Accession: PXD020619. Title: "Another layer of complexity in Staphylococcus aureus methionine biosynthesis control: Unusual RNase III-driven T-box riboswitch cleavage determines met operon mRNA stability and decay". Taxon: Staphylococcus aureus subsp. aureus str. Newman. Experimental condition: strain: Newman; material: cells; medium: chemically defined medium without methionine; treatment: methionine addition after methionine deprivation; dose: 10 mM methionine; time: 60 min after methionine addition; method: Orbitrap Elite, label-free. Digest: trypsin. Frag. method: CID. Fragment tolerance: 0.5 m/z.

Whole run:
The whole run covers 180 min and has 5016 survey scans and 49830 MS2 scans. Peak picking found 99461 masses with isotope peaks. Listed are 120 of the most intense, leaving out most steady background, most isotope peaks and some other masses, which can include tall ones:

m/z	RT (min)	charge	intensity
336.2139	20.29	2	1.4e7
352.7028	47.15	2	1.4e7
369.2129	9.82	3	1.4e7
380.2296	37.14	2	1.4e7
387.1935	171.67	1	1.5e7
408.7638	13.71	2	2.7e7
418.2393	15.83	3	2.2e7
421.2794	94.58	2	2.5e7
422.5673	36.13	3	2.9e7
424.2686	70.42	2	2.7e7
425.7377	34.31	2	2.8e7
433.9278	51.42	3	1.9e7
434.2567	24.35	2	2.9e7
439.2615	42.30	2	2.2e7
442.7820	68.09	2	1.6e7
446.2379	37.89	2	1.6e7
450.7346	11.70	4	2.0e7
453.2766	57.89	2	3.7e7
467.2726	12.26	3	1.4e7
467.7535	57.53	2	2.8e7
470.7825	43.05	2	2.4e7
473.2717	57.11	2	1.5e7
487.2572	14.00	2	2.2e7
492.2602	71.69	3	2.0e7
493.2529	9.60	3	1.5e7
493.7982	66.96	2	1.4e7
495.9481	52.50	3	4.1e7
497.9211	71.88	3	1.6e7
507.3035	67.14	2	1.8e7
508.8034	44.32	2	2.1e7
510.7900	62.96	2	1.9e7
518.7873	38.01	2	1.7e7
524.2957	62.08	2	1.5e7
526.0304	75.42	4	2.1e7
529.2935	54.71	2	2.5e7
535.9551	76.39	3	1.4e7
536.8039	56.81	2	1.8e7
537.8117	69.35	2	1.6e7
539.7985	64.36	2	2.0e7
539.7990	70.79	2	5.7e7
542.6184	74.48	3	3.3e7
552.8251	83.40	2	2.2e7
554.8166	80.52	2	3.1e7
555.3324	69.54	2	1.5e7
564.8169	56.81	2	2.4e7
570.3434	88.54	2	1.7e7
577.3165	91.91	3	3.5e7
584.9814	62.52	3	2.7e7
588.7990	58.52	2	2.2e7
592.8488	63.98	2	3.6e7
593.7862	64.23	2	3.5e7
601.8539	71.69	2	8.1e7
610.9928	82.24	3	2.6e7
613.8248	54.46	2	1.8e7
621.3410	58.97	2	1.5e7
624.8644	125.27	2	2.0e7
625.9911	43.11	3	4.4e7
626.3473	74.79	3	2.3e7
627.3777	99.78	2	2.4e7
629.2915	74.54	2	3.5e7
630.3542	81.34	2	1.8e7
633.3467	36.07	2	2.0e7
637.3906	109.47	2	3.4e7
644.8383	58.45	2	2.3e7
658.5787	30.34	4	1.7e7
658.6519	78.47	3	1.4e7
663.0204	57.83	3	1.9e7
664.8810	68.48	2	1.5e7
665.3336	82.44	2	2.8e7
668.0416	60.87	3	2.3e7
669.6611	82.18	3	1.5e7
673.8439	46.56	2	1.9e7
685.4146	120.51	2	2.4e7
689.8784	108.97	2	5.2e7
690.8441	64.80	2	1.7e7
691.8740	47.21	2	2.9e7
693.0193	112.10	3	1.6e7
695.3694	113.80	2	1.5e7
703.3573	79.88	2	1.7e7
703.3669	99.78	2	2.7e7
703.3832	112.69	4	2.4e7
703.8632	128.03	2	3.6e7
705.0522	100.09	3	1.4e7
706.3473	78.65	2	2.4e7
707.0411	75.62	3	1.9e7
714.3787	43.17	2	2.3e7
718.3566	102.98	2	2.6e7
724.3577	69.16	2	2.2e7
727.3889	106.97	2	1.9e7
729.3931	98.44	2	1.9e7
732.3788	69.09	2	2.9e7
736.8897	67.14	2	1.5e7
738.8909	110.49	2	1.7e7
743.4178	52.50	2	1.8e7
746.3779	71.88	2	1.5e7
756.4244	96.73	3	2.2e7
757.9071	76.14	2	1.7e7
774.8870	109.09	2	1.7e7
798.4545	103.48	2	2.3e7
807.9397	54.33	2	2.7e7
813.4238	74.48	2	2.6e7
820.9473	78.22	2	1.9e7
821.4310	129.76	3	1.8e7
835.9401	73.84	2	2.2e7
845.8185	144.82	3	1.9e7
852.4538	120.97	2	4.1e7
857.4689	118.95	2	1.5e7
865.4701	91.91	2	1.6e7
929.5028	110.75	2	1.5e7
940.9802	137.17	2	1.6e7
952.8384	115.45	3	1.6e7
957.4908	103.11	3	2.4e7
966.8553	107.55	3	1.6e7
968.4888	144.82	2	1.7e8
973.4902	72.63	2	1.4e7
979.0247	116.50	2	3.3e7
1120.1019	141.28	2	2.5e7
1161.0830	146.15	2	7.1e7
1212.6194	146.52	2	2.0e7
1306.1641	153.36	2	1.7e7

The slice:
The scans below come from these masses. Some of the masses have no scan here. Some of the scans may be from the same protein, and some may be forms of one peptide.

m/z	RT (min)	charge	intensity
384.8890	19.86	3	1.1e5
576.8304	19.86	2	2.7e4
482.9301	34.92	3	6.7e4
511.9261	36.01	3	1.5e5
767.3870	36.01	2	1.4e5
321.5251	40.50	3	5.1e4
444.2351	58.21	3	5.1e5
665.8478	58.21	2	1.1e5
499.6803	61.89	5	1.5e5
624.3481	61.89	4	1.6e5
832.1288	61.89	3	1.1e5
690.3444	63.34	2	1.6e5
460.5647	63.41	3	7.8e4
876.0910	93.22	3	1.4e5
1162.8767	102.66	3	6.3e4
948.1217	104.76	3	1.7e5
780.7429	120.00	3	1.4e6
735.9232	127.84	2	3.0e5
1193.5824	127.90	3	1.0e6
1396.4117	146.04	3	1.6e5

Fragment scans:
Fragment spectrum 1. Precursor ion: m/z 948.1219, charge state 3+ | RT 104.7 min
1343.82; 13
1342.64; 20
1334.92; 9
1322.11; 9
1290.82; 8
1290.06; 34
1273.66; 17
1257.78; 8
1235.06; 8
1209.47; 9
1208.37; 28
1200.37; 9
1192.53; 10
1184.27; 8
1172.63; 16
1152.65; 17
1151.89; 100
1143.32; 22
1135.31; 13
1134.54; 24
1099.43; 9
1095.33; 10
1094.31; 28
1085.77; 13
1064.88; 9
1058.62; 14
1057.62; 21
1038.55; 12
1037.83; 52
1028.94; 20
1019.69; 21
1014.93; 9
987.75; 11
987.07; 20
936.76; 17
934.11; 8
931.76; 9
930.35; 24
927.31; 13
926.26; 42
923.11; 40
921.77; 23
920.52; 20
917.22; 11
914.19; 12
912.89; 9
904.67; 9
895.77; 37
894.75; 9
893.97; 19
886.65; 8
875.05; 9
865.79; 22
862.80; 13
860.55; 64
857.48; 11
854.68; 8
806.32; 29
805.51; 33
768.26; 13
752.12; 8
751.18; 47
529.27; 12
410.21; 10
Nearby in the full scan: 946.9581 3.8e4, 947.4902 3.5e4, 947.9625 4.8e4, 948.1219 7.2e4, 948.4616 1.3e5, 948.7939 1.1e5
Marked peaks: y6 (805.51) | y7 +D (920.52) | y8 +H (1057.62) | y9 +D (1172.63) | y10 +T (1273.66) | y12++ +NL (751.18) | y14++ +ND (865.79) | y15++ +D (923.11) | y16++ +K (987.07) | y17++ +T (1037.83) | y18++ +I (1094.31) | y19++ +D (1151.89) | y19+++ (768.26) | y20++ +I (1208.37) | y21++ +Y (1290.06) | y21+++ (860.55) | b11 (1342.64) | b17++ (1019.69) | b22++ (1334.92) | b3-H2O (410.21) | y8 13C (1058.62) | b11 13C (1343.82)
Leading candidate: YTYIDITKDNDNLTDHDLQFIER
Posterior probability: 0.99
Other contenders: none
From: Disulfide oxidoreductase (NWMN_0808, A0A0H3KBR1)

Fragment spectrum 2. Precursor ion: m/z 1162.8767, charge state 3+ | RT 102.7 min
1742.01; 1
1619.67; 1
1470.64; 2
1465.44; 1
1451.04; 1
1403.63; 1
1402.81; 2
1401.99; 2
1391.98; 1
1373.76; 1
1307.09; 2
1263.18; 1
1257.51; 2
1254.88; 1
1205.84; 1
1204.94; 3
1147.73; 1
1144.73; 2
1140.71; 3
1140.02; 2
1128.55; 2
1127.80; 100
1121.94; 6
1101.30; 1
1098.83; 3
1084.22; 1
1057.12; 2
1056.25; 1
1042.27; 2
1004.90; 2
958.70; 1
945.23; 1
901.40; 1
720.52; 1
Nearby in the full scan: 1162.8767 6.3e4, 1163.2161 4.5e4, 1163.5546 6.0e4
Marked peaks: y9 (1121.94) | y18++ (1042.27) | y19++ +L (1098.83) | y25++ (1470.64) | y29-H2O+++ (1127.80)
Leading candidate: SMQQAHYDDVN(+0.98)LGHFGLSAEYYTHFTSPIR with an M+1 precursor
Posterior probability: 0.55
Other contenders: SMQQAHYDDVNLGHFGLSAEYYTHFTSPIR with an M+2 precursor, 0.35
From: Ribonuclease R (rnr, A0A0H3KBL1)

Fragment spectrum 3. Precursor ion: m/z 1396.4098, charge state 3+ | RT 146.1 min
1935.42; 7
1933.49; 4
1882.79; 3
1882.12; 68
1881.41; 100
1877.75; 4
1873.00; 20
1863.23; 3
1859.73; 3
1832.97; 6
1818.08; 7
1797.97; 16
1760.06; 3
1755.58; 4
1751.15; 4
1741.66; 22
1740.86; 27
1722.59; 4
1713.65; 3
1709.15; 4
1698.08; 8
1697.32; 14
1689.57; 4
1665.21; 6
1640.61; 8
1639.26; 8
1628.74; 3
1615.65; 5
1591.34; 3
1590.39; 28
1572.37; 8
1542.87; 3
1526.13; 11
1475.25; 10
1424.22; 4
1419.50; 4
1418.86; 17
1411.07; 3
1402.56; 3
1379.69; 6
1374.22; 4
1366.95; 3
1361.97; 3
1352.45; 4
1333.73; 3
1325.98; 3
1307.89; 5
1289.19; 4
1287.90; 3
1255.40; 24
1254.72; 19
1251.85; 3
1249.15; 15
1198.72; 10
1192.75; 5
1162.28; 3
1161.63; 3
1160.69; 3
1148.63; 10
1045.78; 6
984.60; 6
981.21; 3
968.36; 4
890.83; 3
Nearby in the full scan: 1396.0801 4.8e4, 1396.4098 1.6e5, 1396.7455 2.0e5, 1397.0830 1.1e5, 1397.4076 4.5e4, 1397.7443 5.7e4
Marked peaks: y11 (1161.63) | y22++ (1198.72) | y23++ +L (1255.40) | y25++ +NV (1361.97) | y26++ +N (1418.86) | y27++ +I (1475.25) | y28++ +T (1526.13) | y29++ +E (1590.39) | y31++ +DV (1697.32) | y32++ +S (1740.86) | y34++ +AL (1832.97) | y35++ +P (1881.41) | b13-H2O (1333.73)
Leading candidate: LVNVPALSDVETINNVLTTLNADVTYKKDEN(+0.98)AVVVDATK
Posterior probability: 0.35
Other contenders: LVNVPALSDVETINNVLTTLN(+0.98)ADVTYKKDENAVVVDATK, 0.25; LVNVPALSDVETINN(+0.98)VLTTLNADVTYKKDENAVVVDATK, 0.10; LVNVPALSDVETIN(+0.98)NVLTTLNADVTYKKDENAVVVDATK, 0.05
From: UDP-N-acetylglucosamine 1-carboxyvinyltransferase 1 (murA1, Q931H5), if the peptide is right

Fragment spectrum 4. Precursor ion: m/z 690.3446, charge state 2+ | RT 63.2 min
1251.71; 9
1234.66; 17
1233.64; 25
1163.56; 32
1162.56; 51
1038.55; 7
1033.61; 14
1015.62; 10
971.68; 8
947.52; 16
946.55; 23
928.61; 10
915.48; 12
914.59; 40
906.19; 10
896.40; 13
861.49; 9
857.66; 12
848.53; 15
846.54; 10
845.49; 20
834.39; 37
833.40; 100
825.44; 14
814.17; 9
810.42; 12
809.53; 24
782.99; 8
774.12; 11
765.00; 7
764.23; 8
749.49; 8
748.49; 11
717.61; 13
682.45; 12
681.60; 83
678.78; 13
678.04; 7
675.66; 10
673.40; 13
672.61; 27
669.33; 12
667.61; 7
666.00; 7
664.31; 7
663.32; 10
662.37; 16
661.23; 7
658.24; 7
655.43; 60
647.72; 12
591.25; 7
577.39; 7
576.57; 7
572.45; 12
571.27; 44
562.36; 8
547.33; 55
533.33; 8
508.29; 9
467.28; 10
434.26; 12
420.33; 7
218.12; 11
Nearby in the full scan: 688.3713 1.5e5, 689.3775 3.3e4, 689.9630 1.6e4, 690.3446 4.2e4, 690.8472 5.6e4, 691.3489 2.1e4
Marked peaks: y2 +AK (218.12) | y4 +SE (434.26) | y5 +I (547.33) | y6 +D (662.37) | y7 +F (809.53) | b5 (571.27) | b7 +FD (833.40) | b8 +I (946.55) | b9 +S (1033.61) | b10 +E (1162.56) | b11 +A (1233.64) | precursor-H2O++ (681.60) | b5 13C (572.45) | y7 13C (810.42) | b7 13C (834.39) | b8 13C (947.52) | b10 13C (1163.56) | b11 13C (1234.66)
Leading candidate: RGEIDFDISEAK
Posterior probability: 0.99
Other contenders: none
From: Ribonuclease R (rnr, A0A0H3KBL1)

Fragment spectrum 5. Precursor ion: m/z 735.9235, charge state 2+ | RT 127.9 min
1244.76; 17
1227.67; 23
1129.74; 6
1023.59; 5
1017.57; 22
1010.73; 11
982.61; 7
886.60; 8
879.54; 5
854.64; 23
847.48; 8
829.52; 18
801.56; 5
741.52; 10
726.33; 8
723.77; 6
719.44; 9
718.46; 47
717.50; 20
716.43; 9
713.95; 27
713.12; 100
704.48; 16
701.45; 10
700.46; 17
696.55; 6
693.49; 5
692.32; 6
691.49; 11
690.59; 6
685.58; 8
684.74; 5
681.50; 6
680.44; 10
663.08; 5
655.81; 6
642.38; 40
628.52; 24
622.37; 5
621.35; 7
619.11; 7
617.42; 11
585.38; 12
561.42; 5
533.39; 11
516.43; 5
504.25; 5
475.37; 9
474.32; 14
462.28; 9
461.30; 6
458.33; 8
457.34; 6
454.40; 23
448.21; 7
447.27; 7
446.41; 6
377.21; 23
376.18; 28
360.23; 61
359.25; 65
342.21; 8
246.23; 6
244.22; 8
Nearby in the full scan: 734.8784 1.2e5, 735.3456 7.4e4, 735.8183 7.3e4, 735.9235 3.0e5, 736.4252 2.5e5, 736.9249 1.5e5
Marked peaks: y2 +PK (244.22) | y4 +PL (454.40) | y5 +M (585.38) | y6 +G (642.38) | y7 +V (741.52) | y8 +I (854.64) | y9 +Q (982.61) | y10 +F (1129.74) | y11 +D (1244.76) | b3 +LID (342.21) | b5 +FQ (617.42) | b7 +IV (829.52) | b8 +G (886.60) | b9 +M (1017.57) | b11 +PL (1227.67) | a4 (461.30) | a7 (801.56)
Leading candidate: LIDFQIVGMPLPK
Posterior probability: 0.99
Other contenders: none
From: Ribonuclease R (rnr, A0A0H3KBL1)

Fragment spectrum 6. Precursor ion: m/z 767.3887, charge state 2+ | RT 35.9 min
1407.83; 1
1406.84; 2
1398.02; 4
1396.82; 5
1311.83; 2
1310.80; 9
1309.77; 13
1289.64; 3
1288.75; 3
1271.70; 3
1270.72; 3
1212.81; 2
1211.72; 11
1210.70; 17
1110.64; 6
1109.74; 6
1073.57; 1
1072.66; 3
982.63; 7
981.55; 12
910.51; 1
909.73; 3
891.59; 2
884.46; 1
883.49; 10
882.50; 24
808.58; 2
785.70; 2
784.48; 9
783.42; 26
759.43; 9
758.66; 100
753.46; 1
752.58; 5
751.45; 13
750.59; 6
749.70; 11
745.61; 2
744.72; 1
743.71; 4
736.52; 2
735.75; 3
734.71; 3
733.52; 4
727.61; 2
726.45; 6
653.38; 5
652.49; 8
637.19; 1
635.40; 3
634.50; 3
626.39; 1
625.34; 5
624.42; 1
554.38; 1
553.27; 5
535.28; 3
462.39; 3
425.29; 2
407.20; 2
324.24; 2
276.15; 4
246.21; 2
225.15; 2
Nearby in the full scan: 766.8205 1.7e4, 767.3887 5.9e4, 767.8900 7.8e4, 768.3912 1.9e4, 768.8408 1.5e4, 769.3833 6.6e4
Marked peaks: y2 +AR (246.21) | y4 +SE (462.39) | y5 +Y (625.34) | y6 +T (726.45) | y7 +G (783.42) | y8 +V (882.50) | y9 +V (981.55) | y10 +Q (1109.74) | y11 +T (1210.70) | y12 +V (1309.77) | y13 +S (1396.82) | b2 +HS (225.15) | b3 +V (324.24) | b4 +T (425.29) | b5 +Q (553.27) | b6 +V (652.49) | b7 +V (751.45) | b8 +G (808.58) | b10 +TY (1072.66) | b12 +SE (1288.75) | b4-H2O (407.20) | b5-H2O (535.28) | b6-H2O (634.50) | b7-H2O (733.52) | b12-H2O (1270.72) | b12-NH3 (1271.70) | precursor-H2O++ (758.66) | b5 13C (554.38) | y5 13C (626.39) | b6 13C (653.38) | y6 13C (727.61) | b7 13C (752.58) | y7 13C (784.48) | y8 13C (883.49) | y9 13C (982.63) | b10 13C (1073.57) | y11 13C (1211.72) | b12 13C (1289.64) | y12 13C (1310.80)
Leading candidate: HSVTQVVGTYSEAR
Posterior probability: 0.99
Other contenders: none
From: Ribonuclease R (rnr, A0A0H3KBL1)

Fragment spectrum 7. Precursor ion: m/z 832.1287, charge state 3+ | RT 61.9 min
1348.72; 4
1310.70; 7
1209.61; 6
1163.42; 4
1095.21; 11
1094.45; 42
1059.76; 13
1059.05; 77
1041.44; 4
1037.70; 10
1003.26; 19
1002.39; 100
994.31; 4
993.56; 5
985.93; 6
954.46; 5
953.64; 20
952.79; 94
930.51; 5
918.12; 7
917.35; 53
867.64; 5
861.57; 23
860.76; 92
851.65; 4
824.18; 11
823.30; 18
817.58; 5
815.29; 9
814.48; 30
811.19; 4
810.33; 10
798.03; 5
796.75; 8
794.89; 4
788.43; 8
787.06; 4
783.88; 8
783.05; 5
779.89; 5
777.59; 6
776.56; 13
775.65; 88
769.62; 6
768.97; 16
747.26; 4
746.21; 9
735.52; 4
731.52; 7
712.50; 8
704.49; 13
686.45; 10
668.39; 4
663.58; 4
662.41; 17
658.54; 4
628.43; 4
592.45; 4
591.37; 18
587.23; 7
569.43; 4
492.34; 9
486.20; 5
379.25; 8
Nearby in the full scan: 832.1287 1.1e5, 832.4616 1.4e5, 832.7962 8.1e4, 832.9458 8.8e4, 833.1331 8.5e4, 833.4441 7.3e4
Marked peaks: y12 (1348.72) | y16++ (860.76) | y17++ +L (917.35) | y18++ +A (952.79) | y19++ +V (1002.39) | y20++ +I (1059.05) | y21++ +A (1094.45) | b4 (379.25) | b5 +I (492.34) | b6 +V (591.37) | b7 +A (662.41) | b8 or y22+++ (775.65) | y14++ or b23+++ (783.88) | b6 13C (592.45) | b7 13C (663.58)
Leading candidate: LGHAIVALPGGC(+57.02)AIGSRPIEQHIK
Posterior probability: 0.90
Other contenders: none
From: UDP-N-acetylglucosamine 1-carboxyvinyltransferase 1 (murA1, Q931H5)

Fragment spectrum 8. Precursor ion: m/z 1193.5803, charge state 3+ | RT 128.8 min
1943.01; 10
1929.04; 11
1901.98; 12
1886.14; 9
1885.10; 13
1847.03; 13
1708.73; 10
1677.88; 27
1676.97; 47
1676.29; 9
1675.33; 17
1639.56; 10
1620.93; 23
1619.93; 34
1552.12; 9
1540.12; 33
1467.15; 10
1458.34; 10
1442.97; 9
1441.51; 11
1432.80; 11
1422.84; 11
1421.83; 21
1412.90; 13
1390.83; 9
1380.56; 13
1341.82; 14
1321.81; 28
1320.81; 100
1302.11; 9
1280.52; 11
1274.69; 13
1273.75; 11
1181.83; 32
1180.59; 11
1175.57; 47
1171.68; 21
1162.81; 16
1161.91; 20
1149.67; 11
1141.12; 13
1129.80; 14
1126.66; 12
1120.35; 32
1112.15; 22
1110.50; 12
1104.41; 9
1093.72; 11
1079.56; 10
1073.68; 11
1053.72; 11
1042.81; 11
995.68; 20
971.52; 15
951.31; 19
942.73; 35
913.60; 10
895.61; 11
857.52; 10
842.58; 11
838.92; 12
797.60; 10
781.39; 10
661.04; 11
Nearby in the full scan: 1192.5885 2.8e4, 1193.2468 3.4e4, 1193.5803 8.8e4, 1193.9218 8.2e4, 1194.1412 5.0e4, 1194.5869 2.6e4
Marked peaks: none made
Leading candidate: no reliable match

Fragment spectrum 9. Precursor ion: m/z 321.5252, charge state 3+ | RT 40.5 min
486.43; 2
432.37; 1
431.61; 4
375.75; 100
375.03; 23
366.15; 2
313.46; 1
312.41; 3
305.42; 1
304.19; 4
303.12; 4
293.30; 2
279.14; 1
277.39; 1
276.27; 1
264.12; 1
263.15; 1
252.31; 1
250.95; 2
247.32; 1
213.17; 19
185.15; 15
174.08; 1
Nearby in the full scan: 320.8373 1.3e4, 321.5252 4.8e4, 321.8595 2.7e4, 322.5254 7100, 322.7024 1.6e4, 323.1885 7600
Marked peaks: y2 +HR (312.41) | y6++ (375.75) | b2 +VI (213.17) | a2 (185.15)
Leading candidate: VIPMIPHR
Posterior probability: 0.50
Other contenders: none
From: Ribonuclease R (rnr, A0A0H3KBL1), if the peptide is right

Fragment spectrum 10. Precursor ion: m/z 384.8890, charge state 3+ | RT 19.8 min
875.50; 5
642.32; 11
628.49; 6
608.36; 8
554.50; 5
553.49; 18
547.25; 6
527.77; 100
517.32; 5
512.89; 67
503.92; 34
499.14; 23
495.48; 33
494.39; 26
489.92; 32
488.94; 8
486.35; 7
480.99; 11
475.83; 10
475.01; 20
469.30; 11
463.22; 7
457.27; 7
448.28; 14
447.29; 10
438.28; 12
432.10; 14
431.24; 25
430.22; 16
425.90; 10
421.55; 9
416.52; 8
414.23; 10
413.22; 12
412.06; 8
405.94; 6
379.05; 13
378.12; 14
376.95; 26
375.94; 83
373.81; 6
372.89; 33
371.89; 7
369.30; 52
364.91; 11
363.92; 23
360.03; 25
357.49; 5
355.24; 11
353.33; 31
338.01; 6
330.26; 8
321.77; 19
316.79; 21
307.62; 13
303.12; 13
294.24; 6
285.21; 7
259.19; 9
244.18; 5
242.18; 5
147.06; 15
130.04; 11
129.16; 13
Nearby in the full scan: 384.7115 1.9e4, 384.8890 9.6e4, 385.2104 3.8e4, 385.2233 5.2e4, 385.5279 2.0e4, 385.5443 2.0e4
Marked peaks: y1 +K (147.06) | y2 +F (294.24) | y4 +IS (494.39) | y5 +N (608.36) | y6++ +P (353.33) | y8++ +KY (499.14) | b2 +RK (285.21) | b3 +Y (448.28) | b5++ +PN (330.26) | b8++ +ISF (503.92) | y8-H2O++ (489.92) | b3-NH3 (431.24) | a1 or y1-H2O (129.16) | b7++ or b3-H2O (430.22)
Leading candidate: RKYPNISFK
Posterior probability: 0.99
Other contenders: none
From: Disulfide oxidoreductase (NWMN_0808, A0A0H3KBR1)

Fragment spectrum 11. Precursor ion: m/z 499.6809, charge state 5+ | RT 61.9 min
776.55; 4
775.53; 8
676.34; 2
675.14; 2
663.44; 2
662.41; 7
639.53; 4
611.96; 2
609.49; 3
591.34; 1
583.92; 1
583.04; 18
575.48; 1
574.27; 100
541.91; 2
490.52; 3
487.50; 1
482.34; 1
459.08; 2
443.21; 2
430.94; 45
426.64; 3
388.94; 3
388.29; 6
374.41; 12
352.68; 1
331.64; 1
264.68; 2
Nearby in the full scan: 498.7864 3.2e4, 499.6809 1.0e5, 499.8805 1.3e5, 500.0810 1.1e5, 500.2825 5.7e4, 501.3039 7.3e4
Marked peaks: y10++ (583.04) | y11++ +I (639.53) | y15+++ (541.91) | b7 (662.41) | b8 +L (775.53) | b8++ (388.29) | b13++ (609.49) | b12++ or y16+++ (574.27) | b7 13C (663.44) | b8 13C (776.55)
Leading candidate: LGHAIVALPGGC(+57.02)AIGSRPIEQHIK
Posterior probability: 0.90
Other contenders: none
From: UDP-N-acetylglucosamine 1-carboxyvinyltransferase 1 (murA1, Q931H5)

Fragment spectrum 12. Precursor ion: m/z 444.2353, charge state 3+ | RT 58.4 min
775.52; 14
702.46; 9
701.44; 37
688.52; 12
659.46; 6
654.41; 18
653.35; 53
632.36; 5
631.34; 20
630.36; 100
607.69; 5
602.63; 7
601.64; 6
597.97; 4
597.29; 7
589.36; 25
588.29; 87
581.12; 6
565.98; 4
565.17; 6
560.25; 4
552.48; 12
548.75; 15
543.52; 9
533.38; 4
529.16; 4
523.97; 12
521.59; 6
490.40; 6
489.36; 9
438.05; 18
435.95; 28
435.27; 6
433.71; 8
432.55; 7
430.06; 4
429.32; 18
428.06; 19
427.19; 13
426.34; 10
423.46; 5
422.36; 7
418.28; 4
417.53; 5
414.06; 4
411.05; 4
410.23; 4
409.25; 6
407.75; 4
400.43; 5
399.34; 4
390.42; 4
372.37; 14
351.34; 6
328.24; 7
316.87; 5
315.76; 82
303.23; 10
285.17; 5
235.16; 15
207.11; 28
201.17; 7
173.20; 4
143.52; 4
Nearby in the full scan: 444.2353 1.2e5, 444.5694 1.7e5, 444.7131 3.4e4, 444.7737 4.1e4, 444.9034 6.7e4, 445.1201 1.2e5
Marked peaks: y2 +KR (303.23) | y4 +DD (533.38) | y5 +P (630.36) | y5++ (315.76) | y6++ +I (372.37) | y9++ +GFV (523.97) | b2 +HF (285.17) | b4 +GF (489.36) | b5 +V (588.29) | b6 +I (701.44) | b6++ (351.34) | b5 13C (589.36) | y5 13C (631.34) | b6 13C (702.46)
Leading candidate: HFGFVIPDDKR
Posterior probability: 0.99
Other contenders: none
From: Ribonuclease R (rnr, A0A0H3KBL1)

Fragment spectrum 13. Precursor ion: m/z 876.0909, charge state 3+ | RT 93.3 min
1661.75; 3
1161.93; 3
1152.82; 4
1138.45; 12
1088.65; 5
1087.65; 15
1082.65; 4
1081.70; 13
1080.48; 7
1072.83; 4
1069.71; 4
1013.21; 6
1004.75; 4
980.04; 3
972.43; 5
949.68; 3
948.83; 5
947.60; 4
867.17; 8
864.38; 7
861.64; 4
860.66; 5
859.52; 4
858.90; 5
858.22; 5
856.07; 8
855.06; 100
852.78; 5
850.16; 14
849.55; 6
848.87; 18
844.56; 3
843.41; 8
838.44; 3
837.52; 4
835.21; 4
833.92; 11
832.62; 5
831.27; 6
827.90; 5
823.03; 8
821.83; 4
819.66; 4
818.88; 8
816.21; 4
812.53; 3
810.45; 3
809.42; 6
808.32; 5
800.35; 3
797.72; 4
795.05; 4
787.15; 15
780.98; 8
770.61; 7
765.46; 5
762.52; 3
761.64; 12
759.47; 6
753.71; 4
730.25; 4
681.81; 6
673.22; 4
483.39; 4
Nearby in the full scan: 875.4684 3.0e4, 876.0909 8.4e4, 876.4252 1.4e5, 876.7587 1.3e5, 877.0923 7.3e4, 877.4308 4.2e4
Marked peaks: none made
Leading candidate: unknown

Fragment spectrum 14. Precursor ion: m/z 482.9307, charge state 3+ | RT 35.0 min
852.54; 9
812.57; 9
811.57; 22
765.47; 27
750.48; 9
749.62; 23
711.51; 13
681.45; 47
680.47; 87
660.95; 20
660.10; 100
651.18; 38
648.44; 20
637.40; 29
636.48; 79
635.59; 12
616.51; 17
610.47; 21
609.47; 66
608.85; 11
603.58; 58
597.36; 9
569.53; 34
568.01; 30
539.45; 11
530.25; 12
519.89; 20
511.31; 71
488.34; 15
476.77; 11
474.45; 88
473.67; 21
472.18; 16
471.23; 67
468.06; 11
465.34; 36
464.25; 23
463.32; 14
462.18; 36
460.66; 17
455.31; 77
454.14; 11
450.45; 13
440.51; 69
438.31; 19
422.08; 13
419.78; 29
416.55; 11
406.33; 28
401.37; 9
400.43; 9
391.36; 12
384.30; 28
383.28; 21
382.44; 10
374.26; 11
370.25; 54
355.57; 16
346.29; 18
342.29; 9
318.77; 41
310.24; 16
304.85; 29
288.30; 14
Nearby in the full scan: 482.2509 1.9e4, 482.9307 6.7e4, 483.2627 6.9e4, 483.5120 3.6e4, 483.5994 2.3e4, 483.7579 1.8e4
Marked peaks: y2 +YK (310.24) | y5 +SLV (609.47) | y6 +A (680.47) | y7 +M (811.57) | y7++ (406.33) | y9++ +EH (539.45) | y10++ +K (603.58) | y11++ +I (660.10) | y11+++ (440.51) | b4 (370.25) | b6 +EH (636.48) | b6++ (318.77) | b7++ +M (384.30) | b8++ +A (419.78) | b10++ +SL (519.89) | b11++ +V (569.53) | b12++ +Y (651.18) | y3-H2O (391.36) | y5 13C (610.47) | b6 13C (637.40) | y6 13C (681.45) | y7 13C (812.57)
Leading candidate: GAIKEHMASLVYK
Posterior probability: 0.99
Other contenders: none
From: UDP-N-acetylglucosamine 1-carboxyvinyltransferase 1 (murA1, Q931H5)

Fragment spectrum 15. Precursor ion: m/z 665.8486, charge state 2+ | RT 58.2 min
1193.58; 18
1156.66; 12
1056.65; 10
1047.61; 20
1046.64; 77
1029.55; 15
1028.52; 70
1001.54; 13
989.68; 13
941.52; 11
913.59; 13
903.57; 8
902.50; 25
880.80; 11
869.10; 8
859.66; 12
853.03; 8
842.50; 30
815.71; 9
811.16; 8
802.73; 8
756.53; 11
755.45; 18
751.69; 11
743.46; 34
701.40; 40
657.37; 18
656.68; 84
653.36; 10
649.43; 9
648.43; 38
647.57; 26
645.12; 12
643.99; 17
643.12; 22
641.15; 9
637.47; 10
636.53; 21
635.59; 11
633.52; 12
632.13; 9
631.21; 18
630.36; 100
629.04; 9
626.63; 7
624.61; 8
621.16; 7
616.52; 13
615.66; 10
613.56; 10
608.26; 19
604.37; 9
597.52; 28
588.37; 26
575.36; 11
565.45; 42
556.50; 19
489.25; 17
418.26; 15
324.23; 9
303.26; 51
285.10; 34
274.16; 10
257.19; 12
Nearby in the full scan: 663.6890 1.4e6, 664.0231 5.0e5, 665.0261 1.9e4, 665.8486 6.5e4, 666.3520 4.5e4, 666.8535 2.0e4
Same neutral mass as scan 12, at another charge and at about the same time. Shared peaks include scan 12's b2, b4, b5, b6, y2 and y5.
Marked peaks: y2 +KR (303.26) | y3 +D (418.26) | y5 +PD (630.36) | y6 +I (743.46) | y7 +V (842.50) | y8 +F (989.68) | y9 +G (1046.64) | y10 +F (1193.58) | y10++ (597.52) | b2 +HF (285.10) | b4 +GF (489.25) | b5 +V (588.37) | b6 +I (701.40) | b8 +PD (913.59) | b9 +D (1028.52) | b10 +K (1156.66) | b3-H2O (324.23) | a2 (257.19) | precursor-H2O++ (656.68) | y5 13C (631.21) | y9 13C (1047.61)
Leading candidate: HFGFVIPDDKR
Posterior probability: 0.99
Other contenders: none
From: Ribonuclease R (rnr, A0A0H3KBL1)

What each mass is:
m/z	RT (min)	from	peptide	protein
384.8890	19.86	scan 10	RKYPNISFK	Disulfide oxidoreductase (A0A0H3KBR1)
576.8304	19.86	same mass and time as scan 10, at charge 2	RKYPNISFK	Disulfide oxidoreductase (A0A0H3KBR1)
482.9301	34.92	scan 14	GAIKEHMASLVYK	murA1
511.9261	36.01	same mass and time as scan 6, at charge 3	HSVTQVVGTYSEAR	rnr
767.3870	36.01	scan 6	HSVTQVVGTYSEAR	rnr
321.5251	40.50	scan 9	VIPMIPHR (only a guess)	rnr, if the peptide is right
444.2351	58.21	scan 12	HFGFVIPDDKR	rnr
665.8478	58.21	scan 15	HFGFVIPDDKR	rnr
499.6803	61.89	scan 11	LGHAIVALPGGC(+57.02)AIGSRPIEQHIK	murA1
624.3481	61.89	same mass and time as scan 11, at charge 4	LGHAIVALPGGC(+57.02)AIGSRPIEQHIK	murA1
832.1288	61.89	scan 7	LGHAIVALPGGC(+57.02)AIGSRPIEQHIK	murA1
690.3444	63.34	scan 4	RGEIDFDISEAK	rnr
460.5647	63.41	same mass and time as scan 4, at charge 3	RGEIDFDISEAK	rnr
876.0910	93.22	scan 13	no label	-
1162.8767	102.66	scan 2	SMQQAHYDDVN(+0.98)LGHFGLSAEYYTHFTSPIR with an M+1 precursor (uncertain)	rnr
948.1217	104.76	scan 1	YTYIDITKDNDNLTDHDLQFIER	Disulfide oxidoreductase (A0A0H3KBR1)
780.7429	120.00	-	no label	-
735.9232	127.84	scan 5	LIDFQIVGMPLPK	rnr
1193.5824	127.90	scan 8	no label	-
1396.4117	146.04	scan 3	LVNVPALSDVETINNVLTTLNADVTYKKDEN(+0.98)AVVVDATK (only a guess)	murA1, if the peptide is right

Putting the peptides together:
- Scans 1 and 10: 2 peptides of Disulfide oxidoreductase (NWMN_0808, A0A0H3KBR1). These scans cover residues 42-73 of its 112 residues.
- Scans 2, 4, 5, 6, 12 and 15: 5 peptides of Ribonuclease R (rnr, A0A0H3KBL1). These scans cover residues 138-162, 416-427, 535-564 and 705-717 of its 790 residues. Scan 9 may belong here too.
- Scans 7, 11 and 14: 2 peptides of UDP-N-acetylglucosamine 1-carboxyvinyltransferase 1 (murA1, Q931H5). These scans cover residues 108-131 and 257-269 of its 421 residues. Scan 3 may belong here too.